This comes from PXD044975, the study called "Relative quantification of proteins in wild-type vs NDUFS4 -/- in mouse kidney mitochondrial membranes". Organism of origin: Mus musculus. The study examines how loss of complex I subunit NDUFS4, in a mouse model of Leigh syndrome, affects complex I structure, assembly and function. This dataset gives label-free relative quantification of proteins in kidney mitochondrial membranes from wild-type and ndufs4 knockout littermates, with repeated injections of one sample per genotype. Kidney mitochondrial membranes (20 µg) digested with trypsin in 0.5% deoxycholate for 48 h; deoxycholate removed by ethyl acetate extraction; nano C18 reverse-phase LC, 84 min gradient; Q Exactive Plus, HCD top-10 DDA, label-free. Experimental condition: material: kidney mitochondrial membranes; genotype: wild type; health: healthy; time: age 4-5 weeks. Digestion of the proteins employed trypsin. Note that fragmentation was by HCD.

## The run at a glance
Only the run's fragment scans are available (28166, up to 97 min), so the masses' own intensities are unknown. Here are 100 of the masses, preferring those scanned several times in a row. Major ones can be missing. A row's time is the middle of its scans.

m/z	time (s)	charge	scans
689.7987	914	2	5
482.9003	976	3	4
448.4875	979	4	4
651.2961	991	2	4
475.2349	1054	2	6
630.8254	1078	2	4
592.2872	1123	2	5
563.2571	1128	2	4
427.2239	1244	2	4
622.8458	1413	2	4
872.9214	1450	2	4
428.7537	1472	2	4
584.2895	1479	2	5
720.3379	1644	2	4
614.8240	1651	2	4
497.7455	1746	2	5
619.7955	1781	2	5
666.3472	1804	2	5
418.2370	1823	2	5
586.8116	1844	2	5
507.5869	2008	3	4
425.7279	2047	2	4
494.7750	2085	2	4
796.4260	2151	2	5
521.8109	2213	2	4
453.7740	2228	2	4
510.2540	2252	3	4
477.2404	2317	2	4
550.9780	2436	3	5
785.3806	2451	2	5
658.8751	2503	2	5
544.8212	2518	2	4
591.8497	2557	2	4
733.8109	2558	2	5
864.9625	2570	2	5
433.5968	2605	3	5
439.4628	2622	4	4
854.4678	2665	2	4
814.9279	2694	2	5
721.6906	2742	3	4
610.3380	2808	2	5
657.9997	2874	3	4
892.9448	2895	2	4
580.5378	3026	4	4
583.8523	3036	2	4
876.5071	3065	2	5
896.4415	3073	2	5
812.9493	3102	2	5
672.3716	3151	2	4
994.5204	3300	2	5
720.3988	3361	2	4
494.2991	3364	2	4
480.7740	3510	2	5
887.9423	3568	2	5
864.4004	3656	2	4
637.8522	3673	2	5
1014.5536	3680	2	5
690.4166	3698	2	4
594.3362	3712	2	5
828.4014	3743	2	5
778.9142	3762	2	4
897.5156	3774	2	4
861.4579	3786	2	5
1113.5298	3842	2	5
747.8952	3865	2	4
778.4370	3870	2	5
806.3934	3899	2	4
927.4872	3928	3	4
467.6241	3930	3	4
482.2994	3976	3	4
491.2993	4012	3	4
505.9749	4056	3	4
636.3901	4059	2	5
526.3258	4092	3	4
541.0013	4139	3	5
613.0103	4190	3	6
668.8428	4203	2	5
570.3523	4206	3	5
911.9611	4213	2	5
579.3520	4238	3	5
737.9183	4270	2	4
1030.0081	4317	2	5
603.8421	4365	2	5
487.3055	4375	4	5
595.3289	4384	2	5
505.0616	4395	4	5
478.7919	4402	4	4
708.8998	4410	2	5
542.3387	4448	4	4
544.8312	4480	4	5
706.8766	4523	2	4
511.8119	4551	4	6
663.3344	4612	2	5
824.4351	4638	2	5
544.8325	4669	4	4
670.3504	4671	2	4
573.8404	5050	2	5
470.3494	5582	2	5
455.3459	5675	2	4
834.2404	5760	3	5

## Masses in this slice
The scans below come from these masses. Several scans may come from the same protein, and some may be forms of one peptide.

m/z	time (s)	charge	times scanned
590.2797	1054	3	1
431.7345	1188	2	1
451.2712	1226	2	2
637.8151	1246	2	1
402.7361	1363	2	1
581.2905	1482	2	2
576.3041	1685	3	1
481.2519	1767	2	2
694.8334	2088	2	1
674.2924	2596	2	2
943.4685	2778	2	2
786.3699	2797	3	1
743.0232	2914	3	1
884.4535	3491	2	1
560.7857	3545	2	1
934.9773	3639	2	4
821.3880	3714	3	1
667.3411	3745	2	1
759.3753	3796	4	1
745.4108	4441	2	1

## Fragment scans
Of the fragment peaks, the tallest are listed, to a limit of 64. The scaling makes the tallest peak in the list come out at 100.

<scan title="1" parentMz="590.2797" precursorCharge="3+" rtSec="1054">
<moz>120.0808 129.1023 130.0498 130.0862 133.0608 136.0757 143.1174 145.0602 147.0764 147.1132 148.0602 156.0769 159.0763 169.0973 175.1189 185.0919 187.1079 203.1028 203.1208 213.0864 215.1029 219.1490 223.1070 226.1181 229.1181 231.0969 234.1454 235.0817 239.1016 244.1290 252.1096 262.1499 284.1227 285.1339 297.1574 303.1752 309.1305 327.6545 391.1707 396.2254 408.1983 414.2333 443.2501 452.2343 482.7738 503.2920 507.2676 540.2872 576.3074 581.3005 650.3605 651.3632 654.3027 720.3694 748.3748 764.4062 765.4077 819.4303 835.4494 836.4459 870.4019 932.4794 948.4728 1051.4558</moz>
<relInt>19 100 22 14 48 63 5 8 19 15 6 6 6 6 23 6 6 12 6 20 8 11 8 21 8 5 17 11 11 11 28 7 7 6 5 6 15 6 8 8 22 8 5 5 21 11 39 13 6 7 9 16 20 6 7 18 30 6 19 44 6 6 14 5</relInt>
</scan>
Best candidate: NHGVVM(ox)PDANKENTLN (near certain, 99%)
From: Methylmalonate-semialdehyde/malonate-semialdehyde dehydrogenase [acylating], mitochondrial (Aldh6a1, Q9EQ20)
Fragment matches:
ion	m/z
y1	133.0608
b5	507.2676
b2	252.1096
b4	408.1983
b6	654.3027
b3	309.1305
b2-NH3	235.0817
b4-NH3	391.1707
y2-NH3	229.1181
int PDA	284.1227
b6++	327.6545
y8++	452.2343
b10	1051.4558

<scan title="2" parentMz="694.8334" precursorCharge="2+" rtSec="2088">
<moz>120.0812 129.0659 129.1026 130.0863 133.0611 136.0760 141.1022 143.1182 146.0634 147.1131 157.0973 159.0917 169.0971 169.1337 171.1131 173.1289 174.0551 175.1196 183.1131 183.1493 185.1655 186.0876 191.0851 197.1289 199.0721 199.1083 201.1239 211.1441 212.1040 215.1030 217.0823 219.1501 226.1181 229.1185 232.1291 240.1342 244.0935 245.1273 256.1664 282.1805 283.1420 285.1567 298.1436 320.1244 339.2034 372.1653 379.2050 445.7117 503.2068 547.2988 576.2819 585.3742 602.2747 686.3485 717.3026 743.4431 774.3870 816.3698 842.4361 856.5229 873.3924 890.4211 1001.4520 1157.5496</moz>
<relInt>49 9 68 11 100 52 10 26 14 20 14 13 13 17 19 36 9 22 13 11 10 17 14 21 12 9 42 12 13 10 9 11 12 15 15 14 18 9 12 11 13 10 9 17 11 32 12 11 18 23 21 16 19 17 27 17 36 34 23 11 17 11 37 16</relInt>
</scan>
Best candidate: YAHMVDVGQVGVN (near certain, 99%)
From: Methylmalonate-semialdehyde/malonate-semialdehyde dehydrogenase [acylating], mitochondrial (Aldh6a1, Q9EQ20)
Fragment matches:
ion	m/z
y1	133.0611
Imm-Y	136.0760
b9	1001.4520
b7	816.3698
b3	372.1653
b6	717.3026
b5	602.2747
b4	503.2068
b8	873.3924
b11	1157.5496
y2	232.1291
int VGV	256.1664
int VGQ	285.1567
y2-NH3	215.1030

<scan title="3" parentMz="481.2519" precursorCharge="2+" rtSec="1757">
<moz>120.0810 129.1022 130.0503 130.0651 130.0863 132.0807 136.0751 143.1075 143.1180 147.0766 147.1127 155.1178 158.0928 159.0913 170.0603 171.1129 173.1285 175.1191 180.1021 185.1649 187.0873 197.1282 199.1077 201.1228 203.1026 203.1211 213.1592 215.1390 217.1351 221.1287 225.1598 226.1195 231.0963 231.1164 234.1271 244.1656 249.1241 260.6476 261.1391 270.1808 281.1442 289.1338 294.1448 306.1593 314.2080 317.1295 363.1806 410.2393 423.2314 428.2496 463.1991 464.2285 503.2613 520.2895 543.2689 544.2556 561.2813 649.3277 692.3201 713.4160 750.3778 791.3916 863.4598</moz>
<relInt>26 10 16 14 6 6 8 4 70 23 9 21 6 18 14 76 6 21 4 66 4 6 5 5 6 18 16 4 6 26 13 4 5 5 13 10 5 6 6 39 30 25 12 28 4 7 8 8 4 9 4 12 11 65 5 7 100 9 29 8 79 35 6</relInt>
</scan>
Best candidate: AVVMPTMGR (near certain, 99%)
From: Methylmalonate-semialdehyde/malonate-semialdehyde dehydrogenase [acylating], mitochondrial (Aldh6a1, Q9EQ20)
Fragment matches:
ion	m/z
y5	561.2813
b2	171.1129
a2	143.1180
b3	270.1808
y7	791.3916
y5++	281.1442
y6	692.3201
y1	175.1191
y4	464.2285
y3	363.1806
y5-NH3	544.2556
y1-NH3	158.0928
y5-H2O	543.2689

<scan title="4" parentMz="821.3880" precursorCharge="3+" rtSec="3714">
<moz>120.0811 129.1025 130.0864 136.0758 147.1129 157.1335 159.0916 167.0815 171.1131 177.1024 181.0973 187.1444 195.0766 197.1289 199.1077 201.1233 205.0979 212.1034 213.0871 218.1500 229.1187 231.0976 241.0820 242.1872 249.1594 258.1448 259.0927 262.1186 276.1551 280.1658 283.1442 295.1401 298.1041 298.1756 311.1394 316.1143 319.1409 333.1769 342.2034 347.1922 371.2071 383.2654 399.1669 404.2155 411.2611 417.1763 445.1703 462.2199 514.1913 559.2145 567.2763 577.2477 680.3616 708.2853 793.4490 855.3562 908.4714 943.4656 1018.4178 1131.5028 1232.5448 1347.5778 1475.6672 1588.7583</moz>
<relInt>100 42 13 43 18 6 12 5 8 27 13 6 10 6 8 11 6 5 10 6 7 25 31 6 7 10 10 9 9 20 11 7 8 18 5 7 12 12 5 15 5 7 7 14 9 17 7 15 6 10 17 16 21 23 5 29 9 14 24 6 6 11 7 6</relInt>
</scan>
Best candidate: EEGFNPTVIKDTLYFMDDAEK (near certain, 99%)
From: Long-chain fatty acid transport protein 2 (Slc27a2, O35488)
Fragment matches:
ion	m/z
Imm-F	120.0811
Imm-Y	136.0758
y1-H2O	129.1025
b2-H2O	241.0820
y7	855.3562
int GF-CO	177.1024
a2	231.0976
y8	1018.4178
y6	708.2853
int PTV-H2O	280.1658
int PTV	298.1756
y1	147.1129
y5	577.2477
y4	462.2199
y3	347.1922
y1-NH3	130.0864
int PT-H2O	181.0973
int GFN	319.1409
y11	1347.5778
int YF-CO	283.1442
int TV	201.1233
b2	259.0927
y2-H2O	258.1448
b5-H2O	559.2145
int FN	262.1186
int PTVI	411.2611
y2	276.1551
b3-H2O	298.1041
int PT-CO	171.1131
int PT	199.1077
b4-H2O	445.1703
y12	1475.6672
b3	316.1143
int GF	205.0979
y9	1131.5028
int IK	242.1872
y13	1588.7583
y10	1232.5448
int NP	212.1034
int YF	311.1394

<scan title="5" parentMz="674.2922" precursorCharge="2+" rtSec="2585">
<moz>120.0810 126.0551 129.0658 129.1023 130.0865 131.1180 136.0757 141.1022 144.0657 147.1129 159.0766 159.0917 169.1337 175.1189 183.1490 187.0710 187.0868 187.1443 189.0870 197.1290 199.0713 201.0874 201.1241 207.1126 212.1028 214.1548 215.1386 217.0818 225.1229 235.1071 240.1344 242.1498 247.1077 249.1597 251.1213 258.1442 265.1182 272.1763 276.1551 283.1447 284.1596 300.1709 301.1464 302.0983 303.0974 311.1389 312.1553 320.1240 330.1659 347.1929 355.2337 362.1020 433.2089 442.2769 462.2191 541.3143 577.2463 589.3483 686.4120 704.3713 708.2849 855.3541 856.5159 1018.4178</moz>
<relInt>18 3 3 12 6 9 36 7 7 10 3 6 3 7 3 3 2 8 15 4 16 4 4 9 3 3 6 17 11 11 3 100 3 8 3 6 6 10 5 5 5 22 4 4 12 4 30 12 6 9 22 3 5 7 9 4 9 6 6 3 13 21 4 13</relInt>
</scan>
Against scan 4, this peptide measures about 1114.57 Da lighter. The peaks in common include scan 4's y1, y2, y3, y4, y5, y6, y7 and y8.
Best candidate: DTLYFMDDAEK (near certain, 99%)
From: Long-chain fatty acid transport protein 2 (Slc27a2, O35488)
Fragment matches:
ion	m/z
Imm-Y	136.0757
b3-H2O	312.1553
y7	855.3541
Imm-F	120.0810
b2	217.0818
b2-H2O	199.0713
a2	189.0870
y8	1018.4178
y6	708.2849
y1-H2O	129.1023
y1	147.1129
y3	347.1929
y5	577.2463
y4	462.2191
y2-H2O	258.1442
b3	330.1659
y1-NH3	130.0865
y2	276.1551
int DDA	302.0983
int MDD	362.1020

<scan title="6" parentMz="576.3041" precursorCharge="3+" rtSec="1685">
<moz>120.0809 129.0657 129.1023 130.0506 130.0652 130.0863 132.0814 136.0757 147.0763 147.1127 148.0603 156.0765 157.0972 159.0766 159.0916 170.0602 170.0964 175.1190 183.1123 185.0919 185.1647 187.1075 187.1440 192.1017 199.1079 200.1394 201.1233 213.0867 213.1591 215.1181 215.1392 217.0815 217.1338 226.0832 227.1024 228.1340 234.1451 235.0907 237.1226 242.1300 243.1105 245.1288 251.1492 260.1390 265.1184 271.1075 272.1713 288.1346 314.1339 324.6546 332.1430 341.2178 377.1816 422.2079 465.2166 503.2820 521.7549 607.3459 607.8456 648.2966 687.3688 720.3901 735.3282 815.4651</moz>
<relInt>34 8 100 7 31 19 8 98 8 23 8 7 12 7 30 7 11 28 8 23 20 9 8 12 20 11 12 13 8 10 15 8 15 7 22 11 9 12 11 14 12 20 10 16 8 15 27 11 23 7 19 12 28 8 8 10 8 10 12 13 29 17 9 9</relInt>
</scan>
Best candidate: WTPESPTIKPSPTASK (very likely, 90%)
From: Thioredoxin-dependent peroxide reductase, mitochondrial (Prdx3, P20108)
Fragment matches:
ion	m/z
y1-H2O	129.1023
Imm-W	159.0916
y7	687.3688
y1	147.1127
y1-NH3	130.0863
y14++	720.3901
a2	260.1390
y12++ isotope	607.8456
b2	288.1346
y5	503.2820
y12++	607.3459
y2	234.1451
y8	815.4651

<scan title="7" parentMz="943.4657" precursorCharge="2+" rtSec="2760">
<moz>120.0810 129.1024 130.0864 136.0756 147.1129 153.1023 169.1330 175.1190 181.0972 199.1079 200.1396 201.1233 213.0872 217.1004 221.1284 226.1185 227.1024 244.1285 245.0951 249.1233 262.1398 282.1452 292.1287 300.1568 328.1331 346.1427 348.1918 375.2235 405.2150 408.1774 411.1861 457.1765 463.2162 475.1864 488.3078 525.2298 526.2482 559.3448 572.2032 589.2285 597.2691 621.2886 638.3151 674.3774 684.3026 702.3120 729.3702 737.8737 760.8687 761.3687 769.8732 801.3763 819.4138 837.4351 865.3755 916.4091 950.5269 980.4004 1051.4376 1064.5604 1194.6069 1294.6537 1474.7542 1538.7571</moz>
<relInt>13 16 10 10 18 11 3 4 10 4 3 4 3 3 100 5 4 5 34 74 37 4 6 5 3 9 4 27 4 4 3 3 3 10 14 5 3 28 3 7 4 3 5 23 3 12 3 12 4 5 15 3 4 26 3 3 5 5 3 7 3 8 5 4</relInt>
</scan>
Best candidate: TFVPM(ox)TENIYN(deam)AIIDK (near certain, 99%)
From: Long-chain fatty acid transport protein 2 (Slc27a2, O35488)
Fragment matches:
ion	m/z
a2	221.1284
b2	249.1233
y2	262.1398
int PM(ox)	245.0951
y5	559.3448
y3	375.2235
y7	837.4351
y6	674.3774
y1	147.1129
y1-H2O	129.1024
y13++	769.8732
y4	488.3078
Imm-F	120.0810
y13-CH4SO++	737.8737
int PM(ox)TENI	702.3120
Imm-Y	136.0756
int PM(ox)TE	475.1864
y1-NH3	130.0864
int PM(ox)T	346.1427
y11	1294.6537
y9	1064.5604
int PM(ox)TEN	589.2285
y2-H2O	244.1285
y8	950.5269
int N(deam)AI	300.1568
y13-H2O++ isotope	761.3687
y13-H2O++	760.8687
y14++	819.4138
b3	348.1918
int PM(ox)T-H2O	328.1331
int IYN(deam)A	463.2162
int PM(ox)-CO	217.1004

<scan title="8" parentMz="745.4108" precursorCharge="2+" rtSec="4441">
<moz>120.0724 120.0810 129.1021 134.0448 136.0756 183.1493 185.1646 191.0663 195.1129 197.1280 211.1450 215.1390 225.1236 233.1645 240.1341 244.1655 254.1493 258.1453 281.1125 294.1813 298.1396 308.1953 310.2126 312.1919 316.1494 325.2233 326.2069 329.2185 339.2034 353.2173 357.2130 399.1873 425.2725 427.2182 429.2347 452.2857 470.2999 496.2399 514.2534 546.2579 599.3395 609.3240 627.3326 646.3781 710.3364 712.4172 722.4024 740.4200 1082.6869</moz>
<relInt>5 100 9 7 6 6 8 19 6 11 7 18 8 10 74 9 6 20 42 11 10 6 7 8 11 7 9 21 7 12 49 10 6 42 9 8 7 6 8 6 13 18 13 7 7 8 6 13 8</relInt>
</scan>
Best candidate: GTVVIPTLDSLLFD (likely, 80%)
From: Cytochrome P450 2E1 (Cyp2e1, Q05421), if the peptide is right
Fragment matches:
ion	m/z
Imm-F	120.0810
b3-H2O	240.1341
b4	357.2130
y2	281.1125
int PTLD	427.2182
a4	329.2185
b3	258.1453
int TL	215.1390
int PTLDSL	627.3326
int IPT-H2O	294.1813
int TL-H2O	197.1280
int LDS	316.1494
int LDS-H2O	298.1396
int LDSL	429.2347
b5-H2O	452.2857
int IPT	312.1919
int PTLDS	514.2534
y1	134.0448
b4-H2O	339.2034
int IP	211.1450
b5	470.2999
int VIP	310.2126
int IPTL	425.2725
int IP-CO	183.1493

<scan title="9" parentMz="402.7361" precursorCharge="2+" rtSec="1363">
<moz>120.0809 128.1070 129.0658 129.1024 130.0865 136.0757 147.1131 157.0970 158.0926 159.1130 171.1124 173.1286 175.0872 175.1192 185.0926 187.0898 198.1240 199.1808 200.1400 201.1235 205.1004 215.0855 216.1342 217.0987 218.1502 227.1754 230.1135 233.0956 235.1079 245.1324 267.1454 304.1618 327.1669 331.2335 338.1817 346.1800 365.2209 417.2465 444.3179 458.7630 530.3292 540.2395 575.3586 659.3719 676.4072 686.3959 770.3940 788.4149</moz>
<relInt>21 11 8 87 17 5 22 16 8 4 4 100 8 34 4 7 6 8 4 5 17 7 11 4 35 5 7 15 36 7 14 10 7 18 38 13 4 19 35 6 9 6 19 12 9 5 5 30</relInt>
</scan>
Best candidate: GATMLLAK (near certain, 99%)
From: Methylmalonate-semialdehyde/malonate-semialdehyde dehydrogenase [acylating], mitochondrial (Aldh6a1, Q9EQ20)
Fragment matches:
ion	m/z
y1-H2O	129.1024
y2	218.1502
y4	444.3179
y1	147.1131
y5	575.3586
y3	331.2335
y1-NH3	130.0865
int TML	346.1800
y6	676.4072
b2	129.0658
b3	230.1135
y2-NH3	201.1235
y7-H2O++	365.2209
y2-H2O	200.1400

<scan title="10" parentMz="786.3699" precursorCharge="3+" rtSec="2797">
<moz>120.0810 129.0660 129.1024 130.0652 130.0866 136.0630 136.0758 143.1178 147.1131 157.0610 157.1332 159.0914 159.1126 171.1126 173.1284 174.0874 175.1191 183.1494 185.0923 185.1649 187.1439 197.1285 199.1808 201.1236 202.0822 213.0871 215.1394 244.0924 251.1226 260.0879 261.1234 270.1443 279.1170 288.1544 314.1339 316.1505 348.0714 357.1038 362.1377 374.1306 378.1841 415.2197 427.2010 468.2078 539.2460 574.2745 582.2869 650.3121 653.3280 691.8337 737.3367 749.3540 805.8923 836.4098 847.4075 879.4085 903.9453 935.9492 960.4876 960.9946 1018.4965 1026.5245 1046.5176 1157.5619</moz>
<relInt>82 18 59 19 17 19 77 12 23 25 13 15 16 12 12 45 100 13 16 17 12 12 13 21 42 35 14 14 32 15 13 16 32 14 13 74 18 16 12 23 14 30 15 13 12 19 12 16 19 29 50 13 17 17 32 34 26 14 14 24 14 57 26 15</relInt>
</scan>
Best candidate: NSGDLLM(ox)IDRENFVYFHDR (near certain, 99%)
From: Long-chain fatty acid transport protein 2 (Slc27a2, O35488)
Fragment matches:
ion	m/z
y1	175.1191
Imm-F	120.0810
Imm-Y	136.0758
y5	737.3367
a2	174.0874
b2	202.0822
y13++	879.4085
y13-CH4SO++	847.4075
y10++	691.8337
y14-CH4SO++	903.9453
b4	374.1306
y4	574.2745
y6	836.4098
y12++	805.8923
b4-NH3	357.1038
y3	427.2010
int SGD	260.0879
y14++	935.9492
y11++	749.3540
b6-H2O	582.2869

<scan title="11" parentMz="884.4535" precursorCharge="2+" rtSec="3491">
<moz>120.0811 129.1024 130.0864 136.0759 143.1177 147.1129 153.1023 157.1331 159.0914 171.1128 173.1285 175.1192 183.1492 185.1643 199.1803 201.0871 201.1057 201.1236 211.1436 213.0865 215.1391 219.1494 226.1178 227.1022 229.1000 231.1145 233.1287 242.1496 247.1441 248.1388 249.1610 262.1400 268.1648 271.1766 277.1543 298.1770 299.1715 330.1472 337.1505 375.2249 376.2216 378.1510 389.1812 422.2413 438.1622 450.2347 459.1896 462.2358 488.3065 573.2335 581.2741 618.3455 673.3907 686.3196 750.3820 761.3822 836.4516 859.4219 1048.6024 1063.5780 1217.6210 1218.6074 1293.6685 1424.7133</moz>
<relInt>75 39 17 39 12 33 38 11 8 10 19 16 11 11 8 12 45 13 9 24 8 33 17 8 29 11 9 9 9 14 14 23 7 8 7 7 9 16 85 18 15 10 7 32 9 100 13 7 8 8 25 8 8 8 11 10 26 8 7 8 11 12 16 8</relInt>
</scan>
Compared with scan 7, the neutral mass is about 118.02 Da lighter. Shared peaks include scan 7's y1, y2, y3 and y4.
Best candidate: FVPMTENIYNAIIDK (near certain, 99%)
From: Long-chain fatty acid transport protein 2 (Slc27a2, O35488)
Fragment matches:
ion	m/z
Imm-F	120.0811
Imm-Y	136.0759
y1-H2O	129.1024
a2	219.1494
y1	147.1129
y7	836.4516
y2	262.1400
y3	375.2249
y1-NH3	130.0864
y11	1293.6685
int PMT	330.1472
int PMTE	459.1896
y13++	761.3822
int NAI	299.1715
b2	247.1441
y4	488.3065
int PMTENI	686.3196
y9	1063.5780
y12	1424.7133
y6	673.3907
int PMTEN	573.2335
int IYNA	462.2358

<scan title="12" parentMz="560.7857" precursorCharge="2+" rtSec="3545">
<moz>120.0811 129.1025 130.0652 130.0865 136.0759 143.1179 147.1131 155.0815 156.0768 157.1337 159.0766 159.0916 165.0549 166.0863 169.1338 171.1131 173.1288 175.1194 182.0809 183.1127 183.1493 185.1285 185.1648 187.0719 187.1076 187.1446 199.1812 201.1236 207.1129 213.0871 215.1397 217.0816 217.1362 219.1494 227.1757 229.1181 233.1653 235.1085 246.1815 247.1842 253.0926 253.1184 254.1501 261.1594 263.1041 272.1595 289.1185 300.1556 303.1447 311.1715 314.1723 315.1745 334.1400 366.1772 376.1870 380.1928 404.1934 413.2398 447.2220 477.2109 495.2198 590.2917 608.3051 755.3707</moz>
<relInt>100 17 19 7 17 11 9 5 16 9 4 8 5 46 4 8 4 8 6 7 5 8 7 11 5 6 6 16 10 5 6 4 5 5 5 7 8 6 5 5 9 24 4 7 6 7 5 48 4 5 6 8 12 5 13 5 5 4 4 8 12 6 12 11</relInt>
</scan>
Best candidate: EIHDLFLSF (near certain, 99%)
From: AarF domain-containing protein kinase 1 (Adck1, Q9D0L4)
Fragment matches:
ion	m/z
Imm-F	120.0811
y1	166.0863
y2	253.1184
int DLF	376.1870
b5	608.3051
b4	495.2198
b6	755.3707
b4-H2O	477.2109
b5-H2O	590.2917
a2	215.1397
y2-H2O	235.1085
int IHD	366.1772
b3	380.1928

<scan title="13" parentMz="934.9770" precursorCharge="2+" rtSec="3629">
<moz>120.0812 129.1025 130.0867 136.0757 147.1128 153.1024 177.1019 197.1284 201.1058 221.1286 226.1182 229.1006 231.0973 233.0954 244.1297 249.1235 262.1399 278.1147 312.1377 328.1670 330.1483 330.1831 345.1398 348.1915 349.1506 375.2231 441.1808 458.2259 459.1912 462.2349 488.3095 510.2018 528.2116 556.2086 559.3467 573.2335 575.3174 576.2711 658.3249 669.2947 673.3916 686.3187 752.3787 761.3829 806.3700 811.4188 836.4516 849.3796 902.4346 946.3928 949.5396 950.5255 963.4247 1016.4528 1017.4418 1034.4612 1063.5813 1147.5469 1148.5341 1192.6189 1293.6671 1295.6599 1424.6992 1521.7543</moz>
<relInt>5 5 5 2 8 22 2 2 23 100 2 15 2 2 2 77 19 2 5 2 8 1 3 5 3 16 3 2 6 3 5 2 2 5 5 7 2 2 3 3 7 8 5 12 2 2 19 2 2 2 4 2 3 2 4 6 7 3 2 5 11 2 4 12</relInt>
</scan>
Relative to scan 11, this peptide measures about 101.05 Da heavier. The peaks in common include scan 11's y3, y4, y6, y7, y9, y11, y12 and y13++. Moved by the same mass: scan 11's b2 to 348.1915 (b3 here).
Best candidate: TFVPMTENIYNAIIDK (near certain, 99%)
From: Long-chain fatty acid transport protein 2 (Slc27a2, O35488)
Fragment matches:
ion	m/z
a2	221.1286
b2	249.1235
int PM-CO	201.1058
y2	262.1399
y7	836.4516
y3	375.2231
int PM	229.1006
y13	1521.7543
y13++	761.3829
y11	1293.6671
int PMTENI	686.3187
y1	147.1128
int PMT	330.1483
y6	673.3916
int PMTEN	573.2335
y9	1063.5813
int PMTE	459.1912
y5	559.3467
y10	1192.6189
y1-NH3	130.0867
y1-H2O	129.1025
y13-H2O++	752.3787
Imm-F	120.0812
b3	348.1915
y4	488.3095
int PMT-H2O	312.1377
y8	949.5396
y12	1424.6992
int YNA	349.1506
int IYNA	462.2349
int TEN	345.1398
int TE	231.0973
b7	806.3700
y2-H2O	244.1297
int MT	233.0954
Imm-Y	136.0757
int VP	197.1284
int TENI	458.2259
int YN	278.1147
int VPM	328.1670
b3-H2O	330.1831

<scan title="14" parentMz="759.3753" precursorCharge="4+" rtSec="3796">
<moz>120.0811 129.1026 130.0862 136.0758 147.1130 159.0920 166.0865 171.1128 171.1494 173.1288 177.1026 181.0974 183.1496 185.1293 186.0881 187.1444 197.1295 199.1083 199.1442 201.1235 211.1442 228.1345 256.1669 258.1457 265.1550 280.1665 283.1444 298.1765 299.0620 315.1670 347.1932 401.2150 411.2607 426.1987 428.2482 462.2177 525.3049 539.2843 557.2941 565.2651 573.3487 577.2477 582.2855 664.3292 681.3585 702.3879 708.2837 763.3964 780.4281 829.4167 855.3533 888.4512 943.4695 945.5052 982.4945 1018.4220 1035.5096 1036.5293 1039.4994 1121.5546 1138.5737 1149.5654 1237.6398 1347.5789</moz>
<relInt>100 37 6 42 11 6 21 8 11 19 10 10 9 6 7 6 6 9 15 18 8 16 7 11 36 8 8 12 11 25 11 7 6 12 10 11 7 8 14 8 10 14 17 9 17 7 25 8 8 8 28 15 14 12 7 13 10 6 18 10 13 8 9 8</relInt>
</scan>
Against scan 4, the neutral mass is about 572.33 Da heavier. Shared peaks include that scan's y1, y3, y4, y5, y6, y7, y8 and y11. Moved by the same mass: that scan's b3 to 888.4512 (b8 here).
Best candidate: KVTLMEEGFNPTVIKDTLYFMDDAEK (near certain, 99%)
From: Long-chain fatty acid transport protein 2 (Slc27a2, O35488)
Fragment matches:
ion	m/z
Imm-F	120.0811
Imm-Y	136.0758
y1-H2O	129.1026
y7	855.3533
y6	708.2837
b8	888.4512
y16++	943.4695
y5	577.2477
y8	1018.4220
int PTV	298.1765
y4	462.2177
y2-H2O	258.1457
y1	147.1130
y3	347.1932
b5	573.3487
b9	1035.5096
y11	1347.5789
int PTV-H2O	280.1665
b10	1149.5654
b2-NH3	211.1442
b6	702.3879
y1-NH3	130.0862
int PTVI	411.2607

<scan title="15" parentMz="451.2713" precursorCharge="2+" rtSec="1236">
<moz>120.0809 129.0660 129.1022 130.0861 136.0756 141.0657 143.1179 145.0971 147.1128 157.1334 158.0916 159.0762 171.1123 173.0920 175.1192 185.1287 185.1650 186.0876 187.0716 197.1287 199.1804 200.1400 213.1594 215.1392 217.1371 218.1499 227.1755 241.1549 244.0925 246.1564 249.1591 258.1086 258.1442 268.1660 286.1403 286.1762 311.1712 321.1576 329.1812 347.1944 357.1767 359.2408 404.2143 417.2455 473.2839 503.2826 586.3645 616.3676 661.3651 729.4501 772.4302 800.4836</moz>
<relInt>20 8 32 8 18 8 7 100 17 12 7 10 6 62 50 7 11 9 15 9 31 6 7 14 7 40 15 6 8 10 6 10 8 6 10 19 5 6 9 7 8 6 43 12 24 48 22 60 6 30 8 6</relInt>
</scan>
Best candidate: TAILVGEAK (near certain, 99%)
From: Methylmalonate-semialdehyde/malonate-semialdehyde dehydrogenase [acylating], mitochondrial (Aldh6a1, Q9EQ20)
Fragment matches:
ion	m/z
a2	145.0971
b2	173.0920
y6	616.3676
y5	503.2826
y4	404.2143
y2	218.1499
y1-H2O	129.1022
int IL-CO	199.1804
y7	729.4501
b3	286.1762
y1	147.1128
int IL	227.1755
int GE	187.0716
int AI-CO	157.1334
int LV-CO	185.1650
int VGE	286.1403
int GEA	258.1086
int GE-CO	159.0762
y3-H2O	329.1812
int VGEA	357.1767
y1-NH3	130.0861
int AI	185.1287
y3	347.1944
int LV	213.1594
y8	800.4836
b3-H2O	268.1660
y2-H2O	200.1400

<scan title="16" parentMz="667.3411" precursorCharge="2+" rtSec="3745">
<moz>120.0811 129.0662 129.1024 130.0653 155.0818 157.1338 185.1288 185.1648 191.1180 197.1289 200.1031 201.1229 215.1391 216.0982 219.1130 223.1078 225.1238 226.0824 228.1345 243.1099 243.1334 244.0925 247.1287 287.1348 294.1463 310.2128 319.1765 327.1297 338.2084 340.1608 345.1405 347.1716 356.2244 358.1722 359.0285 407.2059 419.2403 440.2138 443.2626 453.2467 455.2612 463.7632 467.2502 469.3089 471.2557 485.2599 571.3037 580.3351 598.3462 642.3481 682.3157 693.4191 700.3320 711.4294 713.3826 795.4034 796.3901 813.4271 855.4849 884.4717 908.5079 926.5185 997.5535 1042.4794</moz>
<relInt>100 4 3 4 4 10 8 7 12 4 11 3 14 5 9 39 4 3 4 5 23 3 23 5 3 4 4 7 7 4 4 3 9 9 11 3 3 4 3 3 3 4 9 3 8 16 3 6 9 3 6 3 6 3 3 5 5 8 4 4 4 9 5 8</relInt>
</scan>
Best candidate: ENTLNQLVGAAFG (very likely, 85%)
From: Methylmalonate-semialdehyde/malonate-semialdehyde dehydrogenase [acylating], mitochondrial (Aldh6a1, Q9EQ20)
Fragment matches:
ion	m/z
Imm-F	120.0811
y2	223.1078
int GAA	200.1031
b3-H2O	327.1297
b6	700.3320
b6-H2O	682.3157
b7-H2O	795.4034
b7-NH3	796.3901
a2	216.0982
b4-H2O	440.2138
b3	345.1405
int VGA	228.1345
y4-H2O	347.1716
b2-H2O	226.0824
y3	294.1463
b2	244.0925
int NQLV	455.2612

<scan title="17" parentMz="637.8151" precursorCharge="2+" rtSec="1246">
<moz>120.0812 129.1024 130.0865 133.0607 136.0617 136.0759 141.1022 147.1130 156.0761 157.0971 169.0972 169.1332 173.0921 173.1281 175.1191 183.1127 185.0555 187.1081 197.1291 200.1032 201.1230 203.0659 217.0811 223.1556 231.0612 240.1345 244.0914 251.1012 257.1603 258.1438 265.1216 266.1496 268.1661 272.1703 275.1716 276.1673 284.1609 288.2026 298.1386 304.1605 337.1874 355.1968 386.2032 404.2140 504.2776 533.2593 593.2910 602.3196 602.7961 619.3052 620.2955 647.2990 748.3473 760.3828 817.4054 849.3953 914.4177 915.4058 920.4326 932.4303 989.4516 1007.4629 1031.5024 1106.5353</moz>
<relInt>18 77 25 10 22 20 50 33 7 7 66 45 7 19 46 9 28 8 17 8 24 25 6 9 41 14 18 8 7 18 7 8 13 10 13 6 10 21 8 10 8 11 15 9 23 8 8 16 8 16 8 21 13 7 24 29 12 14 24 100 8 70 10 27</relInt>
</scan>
Best candidate: APVSATEDSEIR (near certain, 99%)
From: AarF domain-containing protein kinase 1 (Adck1, Q9D0L4)
Fragment matches:
ion	m/z
y9	1007.4629
b2	169.0972
a2	141.1022
y1	175.1191
y7	849.3953
y10	1106.5353
y8	920.4326
y4	504.2776
y2	288.2026
int VSA	258.1438
y5	619.3052
int VSA-H2O	240.1345
b3	268.1661
y6	748.3473
b4	355.1968
int PVS	284.1609
b4-H2O	337.1874
y9-H2O	989.4516
y11-H2O++	593.2910
int PVS-H2O	266.1496

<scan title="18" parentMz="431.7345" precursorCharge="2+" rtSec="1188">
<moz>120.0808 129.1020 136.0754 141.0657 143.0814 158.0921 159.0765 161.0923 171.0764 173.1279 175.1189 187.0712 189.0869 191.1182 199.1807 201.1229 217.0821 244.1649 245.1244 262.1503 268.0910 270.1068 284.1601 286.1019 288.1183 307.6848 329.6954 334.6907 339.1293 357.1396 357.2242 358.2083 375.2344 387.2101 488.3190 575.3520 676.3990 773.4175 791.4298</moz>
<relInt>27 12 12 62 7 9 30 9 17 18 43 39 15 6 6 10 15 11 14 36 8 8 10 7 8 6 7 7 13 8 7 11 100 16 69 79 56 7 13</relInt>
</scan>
Best candidate: ADTSILSR (near certain, 99%)
From: Methylmalonate-semialdehyde/malonate-semialdehyde dehydrogenase [acylating], mitochondrial (Aldh6a1, Q9EQ20)
Fragment matches:
ion	m/z
y3	375.2344
y5	575.3520
y4	488.3190
y6	676.3990
y1	175.1189
b2	187.0712
y2	262.1503
a2	159.0765
int SI-CO	173.1279
int TS-H2O	171.0764
y7-H2O++	387.2101
int TS	189.0869
int DT	217.0821
y2-NH3	245.1244
y7	791.4298
y3-NH3	358.2083
int SI	201.1229
int TS-CO	161.0923
y1-NH3	158.0921
b3	288.1183
b4-H2O	357.1396
b3-H2O	270.1068
y3-H2O	357.2242
y7-H2O	773.4175
y6-H2O++	329.6954

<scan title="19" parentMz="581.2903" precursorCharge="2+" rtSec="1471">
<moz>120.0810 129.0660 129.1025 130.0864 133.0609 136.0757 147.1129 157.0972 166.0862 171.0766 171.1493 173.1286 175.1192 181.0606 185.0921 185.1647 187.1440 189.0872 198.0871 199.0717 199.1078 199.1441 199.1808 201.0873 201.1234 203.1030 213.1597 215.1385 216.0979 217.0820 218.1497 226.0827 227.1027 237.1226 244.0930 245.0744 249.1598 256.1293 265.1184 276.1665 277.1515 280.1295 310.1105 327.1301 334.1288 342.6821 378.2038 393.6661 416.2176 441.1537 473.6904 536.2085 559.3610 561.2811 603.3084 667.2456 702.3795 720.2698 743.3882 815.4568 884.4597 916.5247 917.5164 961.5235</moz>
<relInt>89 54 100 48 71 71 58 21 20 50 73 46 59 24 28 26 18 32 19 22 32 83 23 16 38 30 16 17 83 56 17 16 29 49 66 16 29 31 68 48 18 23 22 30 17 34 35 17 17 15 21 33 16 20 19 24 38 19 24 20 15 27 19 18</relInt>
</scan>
Best candidate: SPAVVM(ox)PTMGR (long shot, 25%)
From: Methylmalonate-semialdehyde/malonate-semialdehyde dehydrogenase [acylating], mitochondrial (Aldh6a1, Q9EQ20), if the peptide is right
Fragment matches:
ion	m/z
y1	175.1192
b3	256.1293
b2	185.0921
y7-CH4SO	743.3882
a2	157.0972
y5	561.2811

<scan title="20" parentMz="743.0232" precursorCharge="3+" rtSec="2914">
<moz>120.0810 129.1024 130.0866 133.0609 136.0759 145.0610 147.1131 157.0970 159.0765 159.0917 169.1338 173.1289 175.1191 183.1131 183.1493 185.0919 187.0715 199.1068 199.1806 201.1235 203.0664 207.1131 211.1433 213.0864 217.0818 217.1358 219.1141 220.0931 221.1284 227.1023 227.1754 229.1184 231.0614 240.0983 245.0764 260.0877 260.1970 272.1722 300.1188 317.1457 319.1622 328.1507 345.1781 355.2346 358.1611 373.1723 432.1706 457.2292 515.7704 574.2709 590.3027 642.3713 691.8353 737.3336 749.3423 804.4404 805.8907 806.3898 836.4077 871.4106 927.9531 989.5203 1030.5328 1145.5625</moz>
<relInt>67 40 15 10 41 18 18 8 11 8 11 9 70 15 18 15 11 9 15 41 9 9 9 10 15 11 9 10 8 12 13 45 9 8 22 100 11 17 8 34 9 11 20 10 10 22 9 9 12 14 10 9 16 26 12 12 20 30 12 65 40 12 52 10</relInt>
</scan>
Against scan 10, this peptide measures about 130.04 Da lighter. Shared peaks include that scan's y1, y4, y5, y6, y10++, y11++ and y12++.
Best candidate: SGDLLMIDRENFVYFHDR (near certain, 99%)
From: Long-chain fatty acid transport protein 2 (Slc27a2, O35488)
Fragment matches:
ion	m/z
b3	260.0877
y1	175.1191
Imm-F	120.0810
y13++	871.4106
int DL	229.1184
int DL-CO	201.1235
Imm-Y	136.0759
y14++	927.9531
y12++ isotope	806.3898
y5	737.3336
b4	373.1723
a4	345.1781
y12++	805.8907
b2	145.0610
y10++	691.8353
int LL-CO	199.1806
y4	574.2709
int LL	227.1754
y6	836.4077
y11++	749.3423

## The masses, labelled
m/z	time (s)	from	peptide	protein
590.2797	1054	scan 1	NHGVVM(ox)PDANKENTLN	Aldh6a1
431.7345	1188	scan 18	ADTSILSR	Aldh6a1
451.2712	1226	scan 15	TAILVGEAK	Aldh6a1
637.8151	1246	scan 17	APVSATEDSEIR	Adck1
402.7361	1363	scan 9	GATMLLAK	Aldh6a1
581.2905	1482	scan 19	SPAVVM(ox)PTMGR (only a guess)	Aldh6a1, if the peptide is right
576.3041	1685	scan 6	WTPESPTIKPSPTASK	Prdx3
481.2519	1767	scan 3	AVVMPTMGR	Aldh6a1
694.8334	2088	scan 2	YAHMVDVGQVGVN	Aldh6a1
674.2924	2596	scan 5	DTLYFMDDAEK	Slc27a2
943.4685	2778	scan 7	TFVPM(ox)TENIYN(deam)AIIDK	Slc27a2
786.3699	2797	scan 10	NSGDLLM(ox)IDRENFVYFHDR	Slc27a2
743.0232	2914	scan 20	SGDLLMIDRENFVYFHDR	Slc27a2
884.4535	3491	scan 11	FVPMTENIYNAIIDK	Slc27a2
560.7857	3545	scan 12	EIHDLFLSF	Adck1
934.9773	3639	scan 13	TFVPMTENIYNAIIDK	Slc27a2
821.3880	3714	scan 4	EEGFNPTVIKDTLYFMDDAEK	Slc27a2
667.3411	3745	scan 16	ENTLNQLVGAAFG	Aldh6a1
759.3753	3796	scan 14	KVTLMEEGFNPTVIKDTLYFMDDAEK	Slc27a2
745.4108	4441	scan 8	GTVVIPTLDSLLFD (uncertain)	Cyp2e1, if the peptide is right

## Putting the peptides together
- Scans 1, 2, 3, 9, 15, 16 and 18: 7 peptides of Methylmalonate-semialdehyde/malonate-semialdehyde dehydrogenase [acylating], mitochondrial (Aldh6a1, Q9EQ20). These scans cover residues 94-101, 216-223, 288-311, 322-330, 460-472 and 527-535 of its 535 residues. Scan 19 may belong here too.
- Scans 4, 5, 7, 10, 11, 13, 14 and 20: 7 peptides of Long-chain fatty acid transport protein 2 (Slc27a2, O35488). These scans cover residues 462-480 and 575-616 of its 620 residues.
- Scans 12 and 17: 2 peptides of AarF domain-containing protein kinase 1 (Adck1, Q9D0L4). These scans cover residues 141-149 and 396-407 of its 525 residues.